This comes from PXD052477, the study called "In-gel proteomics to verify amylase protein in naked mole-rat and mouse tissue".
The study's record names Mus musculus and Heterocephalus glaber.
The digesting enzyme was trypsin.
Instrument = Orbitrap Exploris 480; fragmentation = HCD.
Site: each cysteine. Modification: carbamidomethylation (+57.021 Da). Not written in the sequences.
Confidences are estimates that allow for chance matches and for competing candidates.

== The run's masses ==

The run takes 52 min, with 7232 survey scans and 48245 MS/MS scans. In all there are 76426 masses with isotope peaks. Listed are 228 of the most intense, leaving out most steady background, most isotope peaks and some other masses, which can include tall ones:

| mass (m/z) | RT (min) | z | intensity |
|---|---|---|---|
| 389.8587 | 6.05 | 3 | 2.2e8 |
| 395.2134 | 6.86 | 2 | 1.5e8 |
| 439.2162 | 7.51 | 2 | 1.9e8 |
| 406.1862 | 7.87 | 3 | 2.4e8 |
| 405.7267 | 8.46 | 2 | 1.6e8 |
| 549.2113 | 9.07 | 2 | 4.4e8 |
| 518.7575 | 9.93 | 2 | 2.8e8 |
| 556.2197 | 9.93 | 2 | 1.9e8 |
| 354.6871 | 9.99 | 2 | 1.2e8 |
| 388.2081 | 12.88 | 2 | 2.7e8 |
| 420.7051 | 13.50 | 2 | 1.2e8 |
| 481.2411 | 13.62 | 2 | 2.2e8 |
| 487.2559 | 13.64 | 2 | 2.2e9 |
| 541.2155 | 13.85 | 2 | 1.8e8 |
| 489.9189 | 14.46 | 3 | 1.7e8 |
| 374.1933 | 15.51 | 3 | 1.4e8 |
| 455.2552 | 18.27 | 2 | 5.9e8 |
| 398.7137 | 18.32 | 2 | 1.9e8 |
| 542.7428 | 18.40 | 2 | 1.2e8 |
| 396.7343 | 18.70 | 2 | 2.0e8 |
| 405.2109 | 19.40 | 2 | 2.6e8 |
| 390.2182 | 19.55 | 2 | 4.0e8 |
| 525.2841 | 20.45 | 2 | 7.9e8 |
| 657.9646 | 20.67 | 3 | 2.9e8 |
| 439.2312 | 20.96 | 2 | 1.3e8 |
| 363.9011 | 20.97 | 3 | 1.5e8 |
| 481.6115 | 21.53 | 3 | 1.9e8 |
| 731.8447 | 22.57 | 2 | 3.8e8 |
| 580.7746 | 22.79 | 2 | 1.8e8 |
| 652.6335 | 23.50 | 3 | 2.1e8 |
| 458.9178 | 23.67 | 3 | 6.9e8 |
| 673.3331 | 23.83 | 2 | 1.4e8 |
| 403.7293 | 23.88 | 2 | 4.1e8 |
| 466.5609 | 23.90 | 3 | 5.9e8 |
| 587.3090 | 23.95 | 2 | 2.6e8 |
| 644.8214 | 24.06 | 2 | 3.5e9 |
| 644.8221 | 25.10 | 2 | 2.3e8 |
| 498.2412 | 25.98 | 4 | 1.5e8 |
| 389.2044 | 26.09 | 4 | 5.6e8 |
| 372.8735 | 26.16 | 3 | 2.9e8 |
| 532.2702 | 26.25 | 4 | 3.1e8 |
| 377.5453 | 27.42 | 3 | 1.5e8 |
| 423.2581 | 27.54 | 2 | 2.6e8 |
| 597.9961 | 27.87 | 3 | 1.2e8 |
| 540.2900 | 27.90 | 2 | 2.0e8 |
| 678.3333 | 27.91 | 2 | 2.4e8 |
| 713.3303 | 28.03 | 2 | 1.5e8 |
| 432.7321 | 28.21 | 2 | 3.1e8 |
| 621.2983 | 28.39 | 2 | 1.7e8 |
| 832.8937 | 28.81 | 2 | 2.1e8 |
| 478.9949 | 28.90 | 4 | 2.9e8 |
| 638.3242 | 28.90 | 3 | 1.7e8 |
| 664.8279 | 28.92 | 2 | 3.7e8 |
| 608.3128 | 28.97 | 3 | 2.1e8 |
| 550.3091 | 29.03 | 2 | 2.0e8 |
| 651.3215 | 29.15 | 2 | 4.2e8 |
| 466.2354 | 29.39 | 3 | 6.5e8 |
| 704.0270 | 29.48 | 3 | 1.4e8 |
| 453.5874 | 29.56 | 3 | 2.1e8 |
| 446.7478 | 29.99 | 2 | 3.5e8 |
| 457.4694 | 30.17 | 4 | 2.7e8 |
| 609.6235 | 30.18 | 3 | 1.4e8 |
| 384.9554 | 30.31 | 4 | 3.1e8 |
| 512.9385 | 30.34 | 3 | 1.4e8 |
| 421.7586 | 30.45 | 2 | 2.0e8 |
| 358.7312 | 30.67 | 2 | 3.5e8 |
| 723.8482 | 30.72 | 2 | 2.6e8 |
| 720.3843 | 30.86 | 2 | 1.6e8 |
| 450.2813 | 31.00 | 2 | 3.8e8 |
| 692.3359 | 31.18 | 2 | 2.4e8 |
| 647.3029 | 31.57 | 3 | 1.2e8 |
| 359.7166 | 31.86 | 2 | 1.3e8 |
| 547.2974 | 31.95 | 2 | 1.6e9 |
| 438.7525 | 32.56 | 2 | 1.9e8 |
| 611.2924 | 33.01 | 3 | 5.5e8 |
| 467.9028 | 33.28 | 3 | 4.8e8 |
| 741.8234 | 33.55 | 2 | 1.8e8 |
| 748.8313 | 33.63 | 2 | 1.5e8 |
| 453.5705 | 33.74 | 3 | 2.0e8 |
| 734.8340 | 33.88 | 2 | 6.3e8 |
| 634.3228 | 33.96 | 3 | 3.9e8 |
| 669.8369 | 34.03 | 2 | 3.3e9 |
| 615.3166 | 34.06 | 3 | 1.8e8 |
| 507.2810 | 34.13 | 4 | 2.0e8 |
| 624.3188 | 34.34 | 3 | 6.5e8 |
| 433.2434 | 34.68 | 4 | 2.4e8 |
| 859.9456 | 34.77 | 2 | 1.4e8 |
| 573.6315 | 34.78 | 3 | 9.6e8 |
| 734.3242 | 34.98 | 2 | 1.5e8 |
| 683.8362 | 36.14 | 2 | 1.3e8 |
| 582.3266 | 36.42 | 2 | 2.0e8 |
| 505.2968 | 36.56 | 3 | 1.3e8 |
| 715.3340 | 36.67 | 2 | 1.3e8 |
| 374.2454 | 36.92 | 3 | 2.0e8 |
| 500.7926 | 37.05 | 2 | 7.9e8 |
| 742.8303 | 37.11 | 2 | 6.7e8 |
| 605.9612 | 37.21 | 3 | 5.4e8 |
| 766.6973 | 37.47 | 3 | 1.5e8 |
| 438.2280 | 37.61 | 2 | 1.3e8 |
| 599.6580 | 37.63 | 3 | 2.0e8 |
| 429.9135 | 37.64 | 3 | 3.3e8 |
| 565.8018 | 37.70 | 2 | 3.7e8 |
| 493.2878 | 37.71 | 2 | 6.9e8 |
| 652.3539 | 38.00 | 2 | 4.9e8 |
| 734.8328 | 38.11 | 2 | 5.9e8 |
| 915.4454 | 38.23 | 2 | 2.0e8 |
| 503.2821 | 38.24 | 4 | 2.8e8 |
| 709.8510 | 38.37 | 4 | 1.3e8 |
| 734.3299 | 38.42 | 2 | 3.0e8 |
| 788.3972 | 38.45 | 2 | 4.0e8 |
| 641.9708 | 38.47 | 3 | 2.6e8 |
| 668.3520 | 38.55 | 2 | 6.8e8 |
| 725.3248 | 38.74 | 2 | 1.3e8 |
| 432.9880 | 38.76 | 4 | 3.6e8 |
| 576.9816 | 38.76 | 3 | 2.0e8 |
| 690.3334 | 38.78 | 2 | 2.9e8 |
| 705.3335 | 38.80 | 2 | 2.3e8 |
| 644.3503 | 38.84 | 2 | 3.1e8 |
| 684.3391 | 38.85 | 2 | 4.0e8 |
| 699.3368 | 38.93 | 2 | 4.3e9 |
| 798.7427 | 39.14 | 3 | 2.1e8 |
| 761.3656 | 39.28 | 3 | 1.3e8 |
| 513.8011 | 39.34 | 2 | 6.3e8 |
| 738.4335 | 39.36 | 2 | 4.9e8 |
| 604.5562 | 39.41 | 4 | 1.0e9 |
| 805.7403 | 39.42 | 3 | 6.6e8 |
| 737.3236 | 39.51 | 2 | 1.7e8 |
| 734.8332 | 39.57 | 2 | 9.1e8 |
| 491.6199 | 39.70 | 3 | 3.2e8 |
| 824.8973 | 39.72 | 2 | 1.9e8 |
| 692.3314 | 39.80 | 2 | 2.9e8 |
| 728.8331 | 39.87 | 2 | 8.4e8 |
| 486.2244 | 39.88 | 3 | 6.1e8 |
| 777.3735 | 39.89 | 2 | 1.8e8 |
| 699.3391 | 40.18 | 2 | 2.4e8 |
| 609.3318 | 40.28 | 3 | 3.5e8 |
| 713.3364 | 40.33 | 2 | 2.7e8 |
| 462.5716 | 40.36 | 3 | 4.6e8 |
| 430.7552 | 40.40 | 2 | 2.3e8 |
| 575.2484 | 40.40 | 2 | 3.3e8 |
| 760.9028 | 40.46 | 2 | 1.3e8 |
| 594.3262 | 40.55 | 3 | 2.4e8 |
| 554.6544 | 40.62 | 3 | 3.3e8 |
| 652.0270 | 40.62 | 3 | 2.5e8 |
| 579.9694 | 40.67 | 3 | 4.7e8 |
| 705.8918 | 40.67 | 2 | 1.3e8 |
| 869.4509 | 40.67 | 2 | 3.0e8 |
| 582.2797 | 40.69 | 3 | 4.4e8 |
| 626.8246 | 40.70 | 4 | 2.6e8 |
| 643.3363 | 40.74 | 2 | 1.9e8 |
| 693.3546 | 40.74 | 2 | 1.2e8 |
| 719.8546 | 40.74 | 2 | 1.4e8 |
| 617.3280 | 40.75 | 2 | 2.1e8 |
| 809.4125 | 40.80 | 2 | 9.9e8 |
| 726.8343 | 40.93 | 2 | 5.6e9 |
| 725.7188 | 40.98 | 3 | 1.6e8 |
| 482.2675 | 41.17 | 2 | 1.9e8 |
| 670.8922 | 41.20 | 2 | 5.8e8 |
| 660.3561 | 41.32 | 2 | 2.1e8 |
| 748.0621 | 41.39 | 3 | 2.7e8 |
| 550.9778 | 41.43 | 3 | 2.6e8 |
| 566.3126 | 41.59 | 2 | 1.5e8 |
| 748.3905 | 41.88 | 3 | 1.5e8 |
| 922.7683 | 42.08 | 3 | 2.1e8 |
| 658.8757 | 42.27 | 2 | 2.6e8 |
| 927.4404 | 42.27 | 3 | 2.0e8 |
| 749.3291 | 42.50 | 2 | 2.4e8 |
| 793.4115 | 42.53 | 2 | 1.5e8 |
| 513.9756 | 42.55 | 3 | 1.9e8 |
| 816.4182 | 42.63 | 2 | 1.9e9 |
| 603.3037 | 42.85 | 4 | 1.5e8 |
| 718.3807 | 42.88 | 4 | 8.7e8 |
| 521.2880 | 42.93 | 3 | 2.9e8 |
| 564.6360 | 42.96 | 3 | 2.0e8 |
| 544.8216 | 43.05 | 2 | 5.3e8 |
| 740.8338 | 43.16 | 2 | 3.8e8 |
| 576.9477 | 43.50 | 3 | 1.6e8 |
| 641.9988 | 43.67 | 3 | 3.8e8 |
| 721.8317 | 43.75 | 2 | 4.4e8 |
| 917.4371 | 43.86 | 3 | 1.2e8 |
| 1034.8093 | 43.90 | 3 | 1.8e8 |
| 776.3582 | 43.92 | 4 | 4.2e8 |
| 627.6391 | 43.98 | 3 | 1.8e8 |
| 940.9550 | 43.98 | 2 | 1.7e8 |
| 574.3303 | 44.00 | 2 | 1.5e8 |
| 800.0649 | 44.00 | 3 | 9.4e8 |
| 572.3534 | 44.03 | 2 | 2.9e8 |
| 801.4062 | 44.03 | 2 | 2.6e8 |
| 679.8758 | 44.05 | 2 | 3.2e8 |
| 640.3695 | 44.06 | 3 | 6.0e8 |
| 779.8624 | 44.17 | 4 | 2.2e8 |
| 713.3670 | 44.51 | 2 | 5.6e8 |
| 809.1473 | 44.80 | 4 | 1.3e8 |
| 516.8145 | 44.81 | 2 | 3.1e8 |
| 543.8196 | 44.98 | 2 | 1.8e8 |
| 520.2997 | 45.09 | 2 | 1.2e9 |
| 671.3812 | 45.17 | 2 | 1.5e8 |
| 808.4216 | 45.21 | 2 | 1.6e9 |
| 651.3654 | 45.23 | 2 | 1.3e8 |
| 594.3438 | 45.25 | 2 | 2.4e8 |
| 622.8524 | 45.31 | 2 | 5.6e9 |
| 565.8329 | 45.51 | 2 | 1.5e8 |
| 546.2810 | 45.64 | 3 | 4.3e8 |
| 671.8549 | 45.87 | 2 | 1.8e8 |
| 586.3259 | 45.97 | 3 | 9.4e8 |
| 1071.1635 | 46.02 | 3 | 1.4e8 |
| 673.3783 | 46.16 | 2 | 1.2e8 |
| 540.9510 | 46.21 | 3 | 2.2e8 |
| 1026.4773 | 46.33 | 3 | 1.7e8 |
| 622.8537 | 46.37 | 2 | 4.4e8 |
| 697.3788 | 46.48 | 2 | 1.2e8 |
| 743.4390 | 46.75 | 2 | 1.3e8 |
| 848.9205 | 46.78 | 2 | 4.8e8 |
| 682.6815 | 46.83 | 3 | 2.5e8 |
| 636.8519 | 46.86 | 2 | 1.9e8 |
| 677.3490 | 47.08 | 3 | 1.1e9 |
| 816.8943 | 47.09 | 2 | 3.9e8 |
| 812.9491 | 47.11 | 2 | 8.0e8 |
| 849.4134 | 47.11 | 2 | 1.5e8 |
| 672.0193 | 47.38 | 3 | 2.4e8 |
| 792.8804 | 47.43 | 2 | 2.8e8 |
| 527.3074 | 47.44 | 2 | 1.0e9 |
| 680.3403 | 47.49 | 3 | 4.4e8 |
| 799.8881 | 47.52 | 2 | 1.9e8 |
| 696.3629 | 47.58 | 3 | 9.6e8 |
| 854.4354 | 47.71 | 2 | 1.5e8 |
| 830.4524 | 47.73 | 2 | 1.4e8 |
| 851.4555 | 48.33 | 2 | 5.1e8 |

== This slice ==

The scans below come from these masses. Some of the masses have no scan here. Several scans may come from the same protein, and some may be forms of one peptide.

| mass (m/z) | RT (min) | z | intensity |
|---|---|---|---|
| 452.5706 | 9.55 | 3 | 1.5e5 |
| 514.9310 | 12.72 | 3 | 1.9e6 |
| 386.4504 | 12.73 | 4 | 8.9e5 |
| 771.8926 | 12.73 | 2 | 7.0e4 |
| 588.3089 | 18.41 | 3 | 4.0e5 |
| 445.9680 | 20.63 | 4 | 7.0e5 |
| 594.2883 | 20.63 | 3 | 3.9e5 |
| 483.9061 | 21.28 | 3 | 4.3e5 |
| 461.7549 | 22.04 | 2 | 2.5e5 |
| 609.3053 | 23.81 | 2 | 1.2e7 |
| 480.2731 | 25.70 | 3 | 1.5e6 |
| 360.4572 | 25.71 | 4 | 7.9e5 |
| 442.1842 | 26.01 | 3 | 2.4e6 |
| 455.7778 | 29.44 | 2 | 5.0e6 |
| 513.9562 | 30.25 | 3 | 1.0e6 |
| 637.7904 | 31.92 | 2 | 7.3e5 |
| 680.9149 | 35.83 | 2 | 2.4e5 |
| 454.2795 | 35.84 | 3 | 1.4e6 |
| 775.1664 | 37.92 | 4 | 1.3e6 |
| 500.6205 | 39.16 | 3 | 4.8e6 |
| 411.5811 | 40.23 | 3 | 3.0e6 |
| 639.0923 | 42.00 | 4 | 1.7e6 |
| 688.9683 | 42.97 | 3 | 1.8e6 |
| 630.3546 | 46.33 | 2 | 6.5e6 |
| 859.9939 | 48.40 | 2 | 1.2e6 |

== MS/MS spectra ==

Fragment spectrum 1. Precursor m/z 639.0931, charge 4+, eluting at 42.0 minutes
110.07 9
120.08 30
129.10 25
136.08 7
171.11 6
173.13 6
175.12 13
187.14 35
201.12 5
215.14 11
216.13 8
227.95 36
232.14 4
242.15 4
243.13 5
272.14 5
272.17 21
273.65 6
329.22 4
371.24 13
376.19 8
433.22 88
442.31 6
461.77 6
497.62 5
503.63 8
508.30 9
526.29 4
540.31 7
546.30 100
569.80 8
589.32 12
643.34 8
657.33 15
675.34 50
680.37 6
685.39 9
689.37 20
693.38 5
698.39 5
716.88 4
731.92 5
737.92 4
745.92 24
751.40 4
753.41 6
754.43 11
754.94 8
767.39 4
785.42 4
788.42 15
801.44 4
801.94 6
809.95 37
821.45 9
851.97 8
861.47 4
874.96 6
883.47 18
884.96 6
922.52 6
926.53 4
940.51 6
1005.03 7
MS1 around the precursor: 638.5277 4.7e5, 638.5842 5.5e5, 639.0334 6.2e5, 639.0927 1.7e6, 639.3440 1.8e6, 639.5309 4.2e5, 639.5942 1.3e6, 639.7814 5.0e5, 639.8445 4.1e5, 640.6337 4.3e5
Ions assigned: 175.12 = y1 +R | 376.19 = y3 +SN | 433.22 = y4 +G | 546.30 = y5 +L | 273.65 = y5++ | 675.34 = y6 +E | 788.42 = y7 +L | 201.12 = b2 +IS | 329.22 = b3 +K | 442.31 = b4 +I | 685.39 = b6 +EN | 689.37 = b12++ | 745.92 = b13++ +L | 497.62 = b13+++ | 809.95 = b14++ +Q | 540.31 = b14+++ | 883.47 = b15++ +M(+15.99) | 589.32 = b15+++ | 272.14 = y2-NH3 | 657.33 = y6-H2O | 680.37 = b12-H2O++ | 801.44 = b14-NH3++ | 874.96 = b15-NH3++ | 173.13 = a2 | 171.11 = internal-LG | 215.14 = internal-IE-CO | 216.13 = internal-SK | 242.15 = internal-QL | 243.13 = internal-IE | 110.07 = immonium H | 801.94 = b14-NH3++ M+1
Candidate: ISKIENLSNLHQLQM(+15.99)LELGSNR [99%]

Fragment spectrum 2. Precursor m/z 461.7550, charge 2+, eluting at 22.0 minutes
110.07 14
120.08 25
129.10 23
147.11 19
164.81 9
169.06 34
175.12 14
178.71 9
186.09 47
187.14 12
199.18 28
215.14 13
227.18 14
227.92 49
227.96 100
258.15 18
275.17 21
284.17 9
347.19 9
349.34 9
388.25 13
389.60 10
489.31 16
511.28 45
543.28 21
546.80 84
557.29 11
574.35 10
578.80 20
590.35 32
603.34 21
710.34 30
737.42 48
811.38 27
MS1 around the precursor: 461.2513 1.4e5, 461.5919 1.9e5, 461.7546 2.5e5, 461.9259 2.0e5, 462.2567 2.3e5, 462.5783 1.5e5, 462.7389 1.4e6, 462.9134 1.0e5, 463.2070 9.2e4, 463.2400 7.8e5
Ions assigned: 147.11 = y1 +K | 275.17 = y2 +Q | 388.25 = y3 +I | 489.31 = y4 +T | 590.35 = y5 +T | 737.42 = y6 +F | 186.09 = b2 +GQ | 129.10 = y1-H2O | 258.15 = y2-NH3 | 169.06 = b2-NH3 | 120.08 = immonium F
Candidate: GQFTTIQK [99%]

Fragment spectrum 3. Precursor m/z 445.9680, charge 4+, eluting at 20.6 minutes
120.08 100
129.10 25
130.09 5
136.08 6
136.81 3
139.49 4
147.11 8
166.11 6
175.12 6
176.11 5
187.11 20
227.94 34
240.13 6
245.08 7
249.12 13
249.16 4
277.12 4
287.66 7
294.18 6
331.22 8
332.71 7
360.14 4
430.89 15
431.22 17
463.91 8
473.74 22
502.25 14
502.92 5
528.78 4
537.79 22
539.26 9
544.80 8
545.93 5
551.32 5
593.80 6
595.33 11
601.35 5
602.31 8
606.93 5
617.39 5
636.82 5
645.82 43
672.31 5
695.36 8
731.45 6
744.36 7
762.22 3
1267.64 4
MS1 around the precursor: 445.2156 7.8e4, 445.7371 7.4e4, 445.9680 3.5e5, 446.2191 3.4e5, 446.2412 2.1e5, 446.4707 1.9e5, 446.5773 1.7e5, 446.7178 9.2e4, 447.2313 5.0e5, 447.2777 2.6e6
Ions assigned: 175.12 = y1 +R | 331.22 = y2 +R | 166.11 = y2++ | 287.66 = y4++ +QD | 473.74 = y8++ | 537.79 = y9++ +K | 602.31 = y10++ +E | 645.82 = y11++ +S | 430.89 = y11+++ | 695.36 = y12++ +V | 463.91 = y12+++ | 502.25 = y13+++ +D | 277.12 = b2 +FE | 672.31 = y5-NH3 | 528.78 = y9-H2O++ | 593.80 = y10-NH3++ | 636.82 = y11-H2O++ | 744.36 = y13-NH3++ | 249.12 = a2 | 187.11 = internal-VS | 245.08 = internal-ED | 120.08 = immonium F
Candidate: FEDVSEKGSLDQDRR [99%]

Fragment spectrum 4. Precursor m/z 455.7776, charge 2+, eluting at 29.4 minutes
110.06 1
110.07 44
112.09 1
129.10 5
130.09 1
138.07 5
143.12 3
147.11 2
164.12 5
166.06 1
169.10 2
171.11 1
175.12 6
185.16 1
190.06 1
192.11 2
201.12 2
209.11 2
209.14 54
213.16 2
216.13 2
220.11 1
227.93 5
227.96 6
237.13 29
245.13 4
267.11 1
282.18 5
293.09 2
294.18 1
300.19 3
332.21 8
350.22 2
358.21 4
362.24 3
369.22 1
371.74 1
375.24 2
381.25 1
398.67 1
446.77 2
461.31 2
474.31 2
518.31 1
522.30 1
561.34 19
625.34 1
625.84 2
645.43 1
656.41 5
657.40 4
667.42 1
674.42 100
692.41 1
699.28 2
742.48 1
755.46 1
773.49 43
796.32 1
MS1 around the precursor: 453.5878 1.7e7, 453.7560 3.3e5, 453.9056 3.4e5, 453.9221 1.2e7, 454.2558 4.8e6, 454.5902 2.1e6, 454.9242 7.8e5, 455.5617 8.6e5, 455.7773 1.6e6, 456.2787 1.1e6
Ions assigned: 175.12 = y1 +R | 375.24 = y3 +LS | 474.31 = y4 +V | 561.34 = y5 +S | 674.42 = y6 +L | 773.49 = y7 +V | 237.13 = b2 +HV | 350.22 = b3 +L | 245.13 = y2-NH3 | 358.21 = y3-NH3 | 656.41 = y6-H2O | 332.21 = b3-H2O | 518.31 = b5-H2O | 209.14 = a2 | 446.77 = p-H2O++ | 185.16 = internal-VL-CO | 201.12 = internal-LS | 213.16 = internal-VL | 282.18 = internal-VLS-H2O | 300.19 = internal-VLS | 110.07 = immonium H | 112.09 = immonium R-NH3
Candidate: HVLSVLSR [99%]

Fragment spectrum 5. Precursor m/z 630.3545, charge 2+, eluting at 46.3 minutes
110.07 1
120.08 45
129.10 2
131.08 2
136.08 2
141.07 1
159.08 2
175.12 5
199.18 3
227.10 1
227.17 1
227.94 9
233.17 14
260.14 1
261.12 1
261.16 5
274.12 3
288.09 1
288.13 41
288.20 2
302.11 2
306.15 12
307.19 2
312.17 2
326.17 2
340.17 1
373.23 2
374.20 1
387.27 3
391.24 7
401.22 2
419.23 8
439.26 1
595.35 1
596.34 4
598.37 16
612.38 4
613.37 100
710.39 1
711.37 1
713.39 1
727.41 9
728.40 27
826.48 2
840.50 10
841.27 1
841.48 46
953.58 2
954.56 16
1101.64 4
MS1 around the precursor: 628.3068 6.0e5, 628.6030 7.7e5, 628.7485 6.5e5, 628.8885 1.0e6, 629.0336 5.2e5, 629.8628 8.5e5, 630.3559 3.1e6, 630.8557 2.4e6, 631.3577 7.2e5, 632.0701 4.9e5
Ions assigned: 175.12 = y1 +R | 288.20 = y2 +L | 387.27 = y3 +V | 841.48 = y7 | 954.56 = y8 +I | 1101.64 = y9 +F | 159.08 = b2 +SA | 306.15 = b3 +F | 419.23 = b4 +I | 141.07 = b2-H2O | 288.13 = b3-H2O | 401.22 = b4-H2O | 131.08 = a2 | 391.24 = a4 | 233.17 = internal-FI-CO | 261.16 = internal-FI | 326.17 = internal-PVE | 439.26 = internal-IPVE | 120.08 = immonium F
Candidate: SAFIPVEEVLR [99%]

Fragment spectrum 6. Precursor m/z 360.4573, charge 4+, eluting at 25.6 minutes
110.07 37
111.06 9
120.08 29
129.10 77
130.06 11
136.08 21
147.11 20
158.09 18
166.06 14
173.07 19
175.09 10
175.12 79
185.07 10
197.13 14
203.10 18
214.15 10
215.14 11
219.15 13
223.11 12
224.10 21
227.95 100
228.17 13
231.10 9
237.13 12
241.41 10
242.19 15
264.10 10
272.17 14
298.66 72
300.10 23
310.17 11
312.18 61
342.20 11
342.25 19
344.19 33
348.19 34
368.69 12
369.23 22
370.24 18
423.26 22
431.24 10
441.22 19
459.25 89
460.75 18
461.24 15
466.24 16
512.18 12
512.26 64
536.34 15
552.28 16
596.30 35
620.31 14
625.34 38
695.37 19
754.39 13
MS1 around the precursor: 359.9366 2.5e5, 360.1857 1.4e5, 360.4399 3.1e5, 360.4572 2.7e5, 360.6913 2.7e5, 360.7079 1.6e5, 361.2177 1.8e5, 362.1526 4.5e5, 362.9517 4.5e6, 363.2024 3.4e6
Ions assigned: 175.12 = y1 +R | 312.18 = y2 +H | 441.22 = y3 +E | 512.26 = y4 +A | 625.34 = y5 +L | 754.39 = y6 +E | 242.19 = b2 +LK | 370.24 = b3 +Q | 158.09 = y1-NH3 | 368.69 = y6-H2O++ | 342.25 = a3 | 110.07 = immonium H
Candidate: LKQITTELAEHR [99%]

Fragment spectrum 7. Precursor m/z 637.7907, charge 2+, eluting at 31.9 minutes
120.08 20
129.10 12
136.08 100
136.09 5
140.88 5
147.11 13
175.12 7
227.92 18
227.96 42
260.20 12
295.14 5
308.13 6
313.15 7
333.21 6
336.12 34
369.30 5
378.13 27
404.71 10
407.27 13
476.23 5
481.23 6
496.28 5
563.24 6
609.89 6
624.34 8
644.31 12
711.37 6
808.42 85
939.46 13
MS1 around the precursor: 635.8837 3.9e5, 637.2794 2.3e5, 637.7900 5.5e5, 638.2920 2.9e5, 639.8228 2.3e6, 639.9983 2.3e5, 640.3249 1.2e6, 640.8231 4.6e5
Ions assigned: 147.11 = y1 +K | 333.21 = y3 +SV | 496.28 = y4 +Y | 624.34 = y5 +Q | 711.37 = y6 +S | 808.42 = y7 +P | 404.71 = y7++ | 939.46 = y8 +M | 336.12 = b3 +DGY | 129.10 = y1-H2O | 308.13 = a3 | 295.14 = internal-PSQ-H2O | 313.15 = internal-PSQ | 563.24 = internal-PSQYS | 136.08 = immonium Y
Candidate: DGYMPSQYSVK [99%]

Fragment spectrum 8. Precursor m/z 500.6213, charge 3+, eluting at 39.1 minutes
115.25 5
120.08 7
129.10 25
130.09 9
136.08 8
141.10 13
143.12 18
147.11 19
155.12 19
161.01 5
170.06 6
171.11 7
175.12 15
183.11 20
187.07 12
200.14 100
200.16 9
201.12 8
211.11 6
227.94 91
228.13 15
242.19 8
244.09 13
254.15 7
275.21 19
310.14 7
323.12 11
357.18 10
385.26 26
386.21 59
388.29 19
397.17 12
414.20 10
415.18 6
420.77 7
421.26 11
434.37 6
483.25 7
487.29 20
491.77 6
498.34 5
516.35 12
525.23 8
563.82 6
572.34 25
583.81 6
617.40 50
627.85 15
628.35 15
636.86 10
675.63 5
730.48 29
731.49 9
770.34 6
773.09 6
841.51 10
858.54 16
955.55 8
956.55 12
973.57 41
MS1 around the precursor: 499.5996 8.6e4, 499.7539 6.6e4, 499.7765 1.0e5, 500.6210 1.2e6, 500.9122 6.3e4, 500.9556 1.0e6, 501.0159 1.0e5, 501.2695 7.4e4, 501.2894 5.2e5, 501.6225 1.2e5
Ions assigned: 147.11 = y1 +K | 275.21 = y2 +K | 388.29 = y3 +L | 516.35 = y4 +Q | 617.40 = y5 +T | 730.48 = y6 +L | 858.54 = y7 +Q | 973.57 = y8 +D | 487.29 = y8++ | 572.34 = y10++ +GI | 636.86 = y11++ +E | 228.13 = b2 +NI | 357.18 = b3 +E | 414.20 = b4 +G | 129.10 = y1-H2O | 130.09 = y1-NH3 | 498.34 = y4-H2O | 841.51 = y7-NH3 | 420.77 = y7-H2O++ | 421.26 = y7-NH3++ | 955.55 = y8-H2O | 956.55 = y8-NH3 | 563.82 = y10-NH3++ | 627.85 = y11-H2O++ | 628.35 = y11-NH3++ | 211.11 = b2-NH3 | 397.17 = b4-NH3 | 200.14 = a2 | 143.12 = internal-GI-CO | 171.11 = internal-GI | 187.07 = internal-EG | 242.19 = internal-LK | 244.09 = internal-DQ
Candidate: NIEGIDQLTQLKK [99%]

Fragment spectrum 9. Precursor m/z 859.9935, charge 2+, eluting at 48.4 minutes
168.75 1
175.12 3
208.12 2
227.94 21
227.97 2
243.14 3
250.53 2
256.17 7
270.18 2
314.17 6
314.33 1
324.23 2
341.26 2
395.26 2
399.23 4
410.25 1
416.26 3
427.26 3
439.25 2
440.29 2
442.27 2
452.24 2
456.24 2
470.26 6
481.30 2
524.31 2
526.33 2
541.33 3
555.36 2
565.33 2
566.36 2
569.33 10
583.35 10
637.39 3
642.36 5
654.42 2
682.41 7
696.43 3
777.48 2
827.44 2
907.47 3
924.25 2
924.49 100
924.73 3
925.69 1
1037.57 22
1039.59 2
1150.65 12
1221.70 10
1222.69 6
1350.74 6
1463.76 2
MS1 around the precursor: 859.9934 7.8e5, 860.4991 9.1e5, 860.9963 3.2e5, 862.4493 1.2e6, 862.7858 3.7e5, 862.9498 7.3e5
Ions assigned: 175.12 = y1 +R | 416.26 = y4 +AVA | 642.36 = y6 +PE | 827.44 = y8 +GQ | 924.49 = y9 +P | 1037.57 = y10 +L | 1150.65 = y11 +L | 1221.70 = y12 +A | 1350.74 = y13 +E | 256.17 = b3 +VGV | 569.33 = b6 +LEA | 682.41 = b7 +L | 907.47 = y9-NH3 | 541.33 = a6 | 654.42 = a7 | 243.14 = internal-LE | 270.18 = internal-GVL | 314.17 = internal-LEA | 324.23 = internal-LLP | 395.26 = internal-ALLP | 399.23 = internal-GVLE | 427.26 = internal-LEAL
Candidate: VGVLEALLPGQPEAVAR [99%]

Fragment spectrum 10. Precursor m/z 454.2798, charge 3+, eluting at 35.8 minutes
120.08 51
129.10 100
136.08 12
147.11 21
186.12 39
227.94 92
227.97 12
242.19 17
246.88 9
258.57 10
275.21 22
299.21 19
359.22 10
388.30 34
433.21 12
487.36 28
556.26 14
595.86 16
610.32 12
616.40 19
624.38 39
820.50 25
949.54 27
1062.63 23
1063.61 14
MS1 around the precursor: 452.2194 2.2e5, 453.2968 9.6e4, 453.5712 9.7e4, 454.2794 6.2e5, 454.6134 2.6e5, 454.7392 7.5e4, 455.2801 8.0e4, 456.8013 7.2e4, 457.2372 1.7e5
Ions assigned: 147.11 = y1 +K | 275.21 = y2 +K | 388.30 = y3 +L | 487.36 = y4 +V | 616.40 = y5 +E | 820.50 = y7 +GF | 949.54 = y8 +E | 1062.63 = y9 +I | 595.86 = y10++ +K | 624.38 = y11++ +G | 299.21 = b3 +IGK | 129.10 = y1-H2O | 186.12 = internal-GK | 242.19 = internal-KI | 433.21 = internal-GFEV | 120.08 = immonium F
Candidate: IGKIEGFEVLKK [99%]

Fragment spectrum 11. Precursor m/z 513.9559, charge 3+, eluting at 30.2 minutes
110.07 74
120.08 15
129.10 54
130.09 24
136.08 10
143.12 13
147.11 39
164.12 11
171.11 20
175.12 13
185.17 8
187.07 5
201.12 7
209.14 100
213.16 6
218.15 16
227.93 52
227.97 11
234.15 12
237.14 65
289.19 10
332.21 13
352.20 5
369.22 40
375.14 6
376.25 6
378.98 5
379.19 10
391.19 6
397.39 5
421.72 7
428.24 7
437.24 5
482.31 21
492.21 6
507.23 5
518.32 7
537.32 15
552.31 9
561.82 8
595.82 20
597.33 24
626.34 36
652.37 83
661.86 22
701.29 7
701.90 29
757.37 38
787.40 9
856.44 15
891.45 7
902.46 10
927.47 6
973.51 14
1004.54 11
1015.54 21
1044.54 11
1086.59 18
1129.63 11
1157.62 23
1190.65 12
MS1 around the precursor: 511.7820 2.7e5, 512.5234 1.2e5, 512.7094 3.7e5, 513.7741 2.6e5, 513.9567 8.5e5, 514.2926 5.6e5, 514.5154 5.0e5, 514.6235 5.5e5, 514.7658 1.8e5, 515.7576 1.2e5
Compared with scan 4, this peptide measures about 629.31 Da heavier. Recurring here: that scan's b2. Shifted by that mass: that scan's y3 to 1004.54 (y9 here), y5 to 1190.65 (y11 here).
Ions assigned: 147.11 = y1 +K | 218.15 = y2 +A | 289.19 = y3 +A | 891.45 = y8 | 1004.54 = y9 +L | 552.31 = y10++ +V | 1190.65 = y11 +S | 595.82 = y11++ | 652.37 = y12++ +L | 701.90 = y13++ +V | 237.14 = b2 +HV | 561.82 = b10++ | 626.34 = b11++ +E | 661.86 = b12++ +A | 129.10 = y1-H2O | 130.09 = y1-NH3 | 201.12 = y2-NH3 | 787.40 = y7-NH3 | 1086.59 = y10-NH3 | 332.21 = b3-H2O | 209.14 = a2 | 185.17 = internal-VL-CO | 213.16 = internal-VL | 110.07 = immonium H
Candidate: HVLSVLSRTEEAAK [99%]

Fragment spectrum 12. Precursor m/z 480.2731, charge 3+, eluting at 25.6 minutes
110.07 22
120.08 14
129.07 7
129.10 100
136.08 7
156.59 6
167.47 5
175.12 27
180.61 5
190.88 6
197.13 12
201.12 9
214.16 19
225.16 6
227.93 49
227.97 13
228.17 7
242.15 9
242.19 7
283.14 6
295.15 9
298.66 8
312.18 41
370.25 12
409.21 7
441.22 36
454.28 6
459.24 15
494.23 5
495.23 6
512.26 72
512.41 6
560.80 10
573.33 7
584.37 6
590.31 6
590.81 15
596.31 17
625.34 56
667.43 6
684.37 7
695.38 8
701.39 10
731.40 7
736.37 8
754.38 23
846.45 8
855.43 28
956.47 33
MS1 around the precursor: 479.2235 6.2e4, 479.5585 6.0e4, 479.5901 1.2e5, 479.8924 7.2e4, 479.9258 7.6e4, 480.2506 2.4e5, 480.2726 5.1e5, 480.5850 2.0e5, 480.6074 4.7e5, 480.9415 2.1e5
Same neutral mass as scan 6, at another charge and at about the same time. The peaks in common include scan 6's b2, b3, y1, y2, y3, y4, y5 and y6.
Ions assigned: 175.12 = y1 +R | 312.18 = y2 +H | 156.59 = y2++ | 441.22 = y3 +E | 512.26 = y4 +A | 625.34 = y5 +L | 754.38 = y6 +E | 855.43 = y7 +T | 956.47 = y8 +T | 242.19 = b2 +LK | 370.25 = b3 +Q | 584.37 = b5 +IT | 295.15 = y2-NH3 | 495.23 = y4-NH3 | 736.37 = y6-H2O | 590.31 = y10-H2O++ | 590.81 = y10-NH3++ | 225.16 = b2-NH3 | 214.16 = internal-QI-CO | 242.15 = internal-QI | 110.07 = immonium H
Candidate: LKQITTELAEHR [98%]

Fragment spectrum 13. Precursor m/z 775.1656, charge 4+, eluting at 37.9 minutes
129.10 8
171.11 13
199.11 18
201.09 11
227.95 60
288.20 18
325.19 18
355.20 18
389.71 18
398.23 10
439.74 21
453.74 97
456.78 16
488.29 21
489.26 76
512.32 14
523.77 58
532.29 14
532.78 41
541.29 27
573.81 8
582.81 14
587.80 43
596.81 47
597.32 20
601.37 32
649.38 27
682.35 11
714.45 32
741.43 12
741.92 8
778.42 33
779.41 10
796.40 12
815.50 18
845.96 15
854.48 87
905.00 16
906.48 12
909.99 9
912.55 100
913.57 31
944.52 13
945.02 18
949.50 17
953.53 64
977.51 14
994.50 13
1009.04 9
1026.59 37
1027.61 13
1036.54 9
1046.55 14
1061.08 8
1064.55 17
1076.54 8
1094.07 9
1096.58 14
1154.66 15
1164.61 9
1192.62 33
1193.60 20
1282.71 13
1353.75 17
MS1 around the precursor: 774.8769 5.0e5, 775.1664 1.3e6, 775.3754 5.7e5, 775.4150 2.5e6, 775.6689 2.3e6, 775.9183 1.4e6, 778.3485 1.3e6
Ions assigned: 288.20 = y2 +LR | 488.29 = y4 +AE | 601.37 = y5 +L | 714.45 = y6 +L | 815.50 = y7 +T | 912.55 = y8 +P | 456.78 = y8++ | 1026.59 = y9 +N | 1154.66 = y10 +Q | 1282.71 = y11 +Q | 1353.75 = y12 +A | 741.43 = y13++ +K | 854.48 = y15++ +PE | 905.00 = y16++ +T | 953.53 = y17++ +P | 1061.08 = y19++ +SQ | 1096.58 = y20++ +A | 512.32 = b4 | 649.38 = b5 +H | 325.19 = b5++ | 778.42 = b6 +E | 389.71 = b6++ | 906.48 = b7 +Q | 453.74 = b7++ | 977.51 = b8 +A | 489.26 = b8++ | 1064.55 = b9 +S | 532.78 = b9++ | 1192.62 = b10 +Q | 596.81 = b10++ | 1036.54 = b18++ | 845.96 = y15-NH3++ | 944.52 = y17-H2O++ | 945.02 = y17-NH3++ | 1009.04 = y18-NH3++ | 1046.55 = b9-H2O | 523.77 = b9-H2O++ | 587.80 = b10-H2O++ | 1164.61 = a10 | 171.11 = internal-PT-CO | 199.11 = internal-PT | 201.09 = internal-AE | 355.20 = internal-PEK | 682.35 = internal-PEKAQQ
Candidate: LRLEHEQASQPTPEKAQQNPTLLAELR [99%]

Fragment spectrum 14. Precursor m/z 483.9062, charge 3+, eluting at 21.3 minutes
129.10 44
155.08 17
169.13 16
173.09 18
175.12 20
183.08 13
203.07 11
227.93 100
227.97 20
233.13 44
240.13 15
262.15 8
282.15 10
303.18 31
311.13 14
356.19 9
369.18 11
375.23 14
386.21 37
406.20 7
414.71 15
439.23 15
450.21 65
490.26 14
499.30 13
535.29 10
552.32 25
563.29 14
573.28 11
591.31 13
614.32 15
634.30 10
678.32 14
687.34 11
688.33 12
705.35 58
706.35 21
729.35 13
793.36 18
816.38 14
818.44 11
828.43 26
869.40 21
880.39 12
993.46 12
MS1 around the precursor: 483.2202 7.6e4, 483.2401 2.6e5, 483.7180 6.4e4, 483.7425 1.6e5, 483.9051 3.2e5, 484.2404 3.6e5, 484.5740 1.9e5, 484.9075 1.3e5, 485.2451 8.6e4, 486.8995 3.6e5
Ions assigned: 175.12 = y1 +R | 303.18 = y2 +Q | 450.21 = y3 +M(+15.99) | 563.29 = y4 +L | 282.15 = y4++ | 678.32 = y5 +D | 793.36 = y6 +D | 880.39 = y7 +S | 993.46 = y8 +I | 386.21 = y3-CH4SO | 499.30 = y4-CH4SO | 614.32 = y5-CH4SO | 729.35 = y6-CH4SO | 816.38 = y7-CH4SO | 183.08 = b2-H2O | 311.13 = b3-H2O | 439.23 = b4-H2O | 552.32 = b5-H2O | 869.40 = b8-H2O | 173.09 = a2
Candidate: EAQKISDDLM(+15.99)QR [99%]
Further peaks fit a co-eluting peptide: M(+15.99)INTDLSR/2 at m/z 483.24, with 262.15 = y2 | 375.23 = y3 | 490.26 = y4 | 591.31 = y5 | 705.35 = y6 | 818.44 = y7

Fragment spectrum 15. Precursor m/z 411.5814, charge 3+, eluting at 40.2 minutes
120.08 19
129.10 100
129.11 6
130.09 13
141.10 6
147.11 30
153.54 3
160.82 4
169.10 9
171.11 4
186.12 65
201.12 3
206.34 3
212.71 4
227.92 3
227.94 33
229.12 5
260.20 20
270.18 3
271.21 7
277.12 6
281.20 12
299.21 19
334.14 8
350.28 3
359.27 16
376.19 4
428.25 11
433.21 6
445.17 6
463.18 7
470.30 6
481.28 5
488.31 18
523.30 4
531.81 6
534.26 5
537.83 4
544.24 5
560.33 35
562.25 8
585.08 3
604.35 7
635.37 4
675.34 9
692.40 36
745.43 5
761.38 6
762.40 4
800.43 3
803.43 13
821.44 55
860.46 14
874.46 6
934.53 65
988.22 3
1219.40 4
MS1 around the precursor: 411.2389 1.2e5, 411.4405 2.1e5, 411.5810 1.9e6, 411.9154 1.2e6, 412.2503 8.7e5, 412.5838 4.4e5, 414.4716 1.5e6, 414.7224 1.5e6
Against scan 10, this peptide measures about 128.10 Da lighter. Recurring here: that scan's b3 and y1. Moved by the same mass: that scan's y3 to 260.20 (y2 here), y4 to 359.27 (y3 here), y5 to 488.31 (y4 here), y7 to 692.40 (y6 here), y8 to 821.44 (y7 here).
Ions assigned: 147.11 = y1 +K | 260.20 = y2 +L | 359.27 = y3 +V | 488.31 = y4 +E | 692.40 = y6 +GF | 821.44 = y7 +E | 934.53 = y8 +I | 531.81 = y9++ +K | 560.33 = y10++ +G | 171.11 = b2 +IG | 299.21 = b3 +K | 745.43 = b7 | 129.10 = y1-H2O | 130.09 = y1-NH3 | 470.30 = y4-H2O | 803.43 = y7-H2O | 523.30 = y9-NH3++ | 281.20 = b3-H2O | 141.10 = b3-H2O++ | 271.21 = a3 | 186.12 = internal-GK | 201.12 = internal-EV-CO | 229.12 = internal-EV | 277.12 = internal-FE | 334.14 = internal-EGF | 376.19 = internal-FEV | 428.25 = internal-GKIE | 433.21 = internal-GFEV | 463.18 = internal-EGFE | 120.08 = immonium F
Candidate: IGKIEGFEVLK [99%]

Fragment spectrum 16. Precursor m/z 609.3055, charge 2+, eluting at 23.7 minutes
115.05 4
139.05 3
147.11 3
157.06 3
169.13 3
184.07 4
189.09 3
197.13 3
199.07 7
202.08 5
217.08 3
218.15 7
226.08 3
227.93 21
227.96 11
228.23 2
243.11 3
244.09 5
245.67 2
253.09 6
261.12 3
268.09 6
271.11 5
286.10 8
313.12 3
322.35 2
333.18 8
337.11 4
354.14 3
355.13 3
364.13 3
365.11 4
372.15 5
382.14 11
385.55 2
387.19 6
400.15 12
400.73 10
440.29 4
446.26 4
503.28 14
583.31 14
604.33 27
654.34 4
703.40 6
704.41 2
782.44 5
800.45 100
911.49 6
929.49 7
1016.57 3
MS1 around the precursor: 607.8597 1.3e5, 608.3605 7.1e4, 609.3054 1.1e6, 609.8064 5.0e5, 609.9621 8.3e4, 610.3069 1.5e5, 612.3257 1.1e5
Ions assigned: -
Candidate: unassigned

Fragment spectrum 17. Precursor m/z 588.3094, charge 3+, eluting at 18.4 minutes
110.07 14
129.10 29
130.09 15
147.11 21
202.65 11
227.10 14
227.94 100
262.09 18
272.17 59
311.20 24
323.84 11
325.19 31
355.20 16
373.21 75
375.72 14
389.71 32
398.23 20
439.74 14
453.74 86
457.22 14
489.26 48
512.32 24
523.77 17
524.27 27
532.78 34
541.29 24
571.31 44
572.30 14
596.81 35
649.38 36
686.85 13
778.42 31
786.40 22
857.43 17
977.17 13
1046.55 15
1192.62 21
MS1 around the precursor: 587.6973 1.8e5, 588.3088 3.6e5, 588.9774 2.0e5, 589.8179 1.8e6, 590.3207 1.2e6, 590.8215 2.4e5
Compared with scan 13, this peptide measures about 1334.73 Da lighter. Recurring here: scan 13's b5++, b6, b6++, b7++, b8++, b9++, b10 and b10++.
Ions assigned: 147.11 = y1 +K | 373.21 = y3 +PE | 571.31 = y5 +PT | 786.40 = y7 +SQ | 857.43 = y8 +A | 512.32 = b4 | 649.38 = b5 +H | 325.19 = b5++ | 778.42 = b6 +E | 389.71 = b6++ | 453.74 = b7++ +Q | 489.26 = b8++ +A | 532.78 = b9++ +S | 1192.62 = b10 +Q | 596.81 = b10++ | 129.10 = y1-H2O | 130.09 = y1-NH3 | 355.20 = y3-H2O | 457.22 = y4-NH3 | 1046.55 = b9-H2O | 523.77 = b9-H2O++ | 686.85 = b12-H2O++ | 227.10 = internal-PE | 110.07 = immonium H
Candidate: LRLEHEQASQPTPEK [99%]

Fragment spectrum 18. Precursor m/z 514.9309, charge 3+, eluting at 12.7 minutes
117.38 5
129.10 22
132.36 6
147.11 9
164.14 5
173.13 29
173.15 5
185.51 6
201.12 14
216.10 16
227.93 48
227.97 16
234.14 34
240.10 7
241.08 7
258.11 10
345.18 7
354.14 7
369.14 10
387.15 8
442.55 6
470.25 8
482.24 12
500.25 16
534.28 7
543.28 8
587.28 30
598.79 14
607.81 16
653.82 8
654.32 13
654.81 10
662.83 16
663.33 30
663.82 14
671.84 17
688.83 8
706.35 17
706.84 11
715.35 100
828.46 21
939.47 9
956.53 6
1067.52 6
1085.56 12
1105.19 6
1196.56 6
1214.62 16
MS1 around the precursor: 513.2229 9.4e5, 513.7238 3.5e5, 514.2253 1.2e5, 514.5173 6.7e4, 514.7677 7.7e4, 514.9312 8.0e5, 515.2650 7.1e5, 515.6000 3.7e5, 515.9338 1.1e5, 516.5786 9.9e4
Ions assigned: 147.11 = y1 +K | 234.14 = y2 +S | 500.25 = y4 +HE | 587.28 = y5 +S | 828.46 = y7 +LK | 956.53 = y8 +Q | 1085.56 = y9 +E | 543.28 = y9++ | 1214.62 = y10 +E | 607.81 = y10++ | 671.84 = y11++ +Q | 715.35 = y12++ +S | 201.12 = b2 +LS | 129.10 = y1-H2O | 345.18 = y3-H2O | 482.24 = y4-H2O | 534.28 = y9-H2O++ | 598.79 = y10-H2O++ | 662.83 = y11-H2O++ | 663.33 = y11-NH3++ | 706.35 = y12-H2O++ | 706.84 = y12-NH3++ | 939.47 = b8-NH3 | 470.25 = b8-NH3++ | 173.13 = a2 | 216.10 = internal-SQ | 240.10 = internal-QE-H2O | 258.11 = internal-QE | 354.14 = internal-SHE
Candidate: LSQEEQLKSHESK [99%]

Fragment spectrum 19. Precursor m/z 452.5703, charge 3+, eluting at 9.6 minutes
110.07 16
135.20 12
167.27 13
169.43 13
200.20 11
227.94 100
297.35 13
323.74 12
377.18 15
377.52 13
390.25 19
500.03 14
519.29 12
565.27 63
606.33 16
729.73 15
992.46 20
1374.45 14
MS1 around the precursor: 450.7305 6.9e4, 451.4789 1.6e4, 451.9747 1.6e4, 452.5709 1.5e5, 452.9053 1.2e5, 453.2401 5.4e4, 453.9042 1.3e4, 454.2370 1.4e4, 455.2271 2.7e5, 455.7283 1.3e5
Ions assigned: 390.25 = y3 +SRK | 519.29 = y4 +E | 606.33 = y5 +S | 992.46 = y8 +EQE | 565.27 = y9++ +H | 110.07 = immonium H
Candidate: LLHEQESESRK [99%]

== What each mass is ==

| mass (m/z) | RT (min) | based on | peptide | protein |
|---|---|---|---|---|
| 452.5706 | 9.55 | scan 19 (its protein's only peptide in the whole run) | LLHEQESESRK | RAB6-interacting golgin (G5BUS2) (rests on one peptide) |
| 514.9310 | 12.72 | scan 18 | LSQEEQLKSHESK | Psd3 |
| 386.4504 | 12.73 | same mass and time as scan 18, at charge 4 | LSQEEQLKSHESK | Psd3 |
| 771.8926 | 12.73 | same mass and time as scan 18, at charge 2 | LSQEEQLKSHESK | Psd3 |
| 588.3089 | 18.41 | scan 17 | LRLEHEQASQPTPEK | Dtna |
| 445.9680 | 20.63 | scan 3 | FEDVSEKGSLDQDRR | GSS |
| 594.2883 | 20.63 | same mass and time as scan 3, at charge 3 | FEDVSEKGSLDQDRR | GSS |
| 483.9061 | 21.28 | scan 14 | EAQKISDDLM(+15.99)QR | PSMD3 |
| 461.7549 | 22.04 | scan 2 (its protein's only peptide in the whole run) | GQFTTIQK | Prorp (rests on one peptide) |
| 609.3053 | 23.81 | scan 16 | unknown | - |
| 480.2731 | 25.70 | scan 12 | LKQITTELAEHR | Psd3 |
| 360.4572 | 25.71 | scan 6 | LKQITTELAEHR | Psd3 |
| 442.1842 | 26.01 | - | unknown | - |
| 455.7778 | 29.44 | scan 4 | HVLSVLSR | GSS |
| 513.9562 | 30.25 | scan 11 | HVLSVLSRTEEAAK | GSS |
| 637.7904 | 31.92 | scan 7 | DGYMPSQYSVK | GSS |
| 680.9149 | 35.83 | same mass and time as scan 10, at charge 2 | IGKIEGFEVLKK | Ppp1r7 |
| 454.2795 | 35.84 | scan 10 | IGKIEGFEVLKK | Ppp1r7 |
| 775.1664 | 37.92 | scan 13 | LRLEHEQASQPTPEKAQQNPTLLAELR | Dtna |
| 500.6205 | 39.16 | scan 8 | NIEGIDQLTQLKK | Ppp1r7 |
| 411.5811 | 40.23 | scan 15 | IGKIEGFEVLK | Ppp1r7 |
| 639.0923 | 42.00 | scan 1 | ISKIENLSNLHQLQM(+15.99)LELGSNR | Ppp1r7 |
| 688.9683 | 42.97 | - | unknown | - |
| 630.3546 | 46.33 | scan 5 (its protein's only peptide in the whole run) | SAFIPVEEVLR | Sesn2 (rests on one peptide) |
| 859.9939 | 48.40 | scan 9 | VGVLEALLPGQPEAVAR | GSS |

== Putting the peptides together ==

- Scans 1, 8, 10 and 15: 4 peptides of Protein phosphatase 1 regulatory subunit 7 (Ppp1r7, G5C3R5, Heterocephalus glaber). These scans cover residues 88-99, 156-168 and 176-197 of its 360 residues.
- Scans 3, 4, 7, 9 and 11: 5 peptides of Glutathione synthetase (GSS, A0A0P6JU70, Heterocephalus glaber). These scans cover residues 165-178, 239-253, 268-278 and 314-330 of its 474 residues.
- Scans 6, 12 and 18: 2 peptides of PH and SEC7 domain-containing protein 3 (Psd3, Q2PFD7, Mus musculus). These scans cover residues 916-940 of its 1037 residues.
- Scans 13 and 17: 2 peptides of Dystrobrevin alpha isoform X1 (Dtna, A0AAX6R4V5, Heterocephalus glaber). These scans cover residues 526-552 of its 780 residues.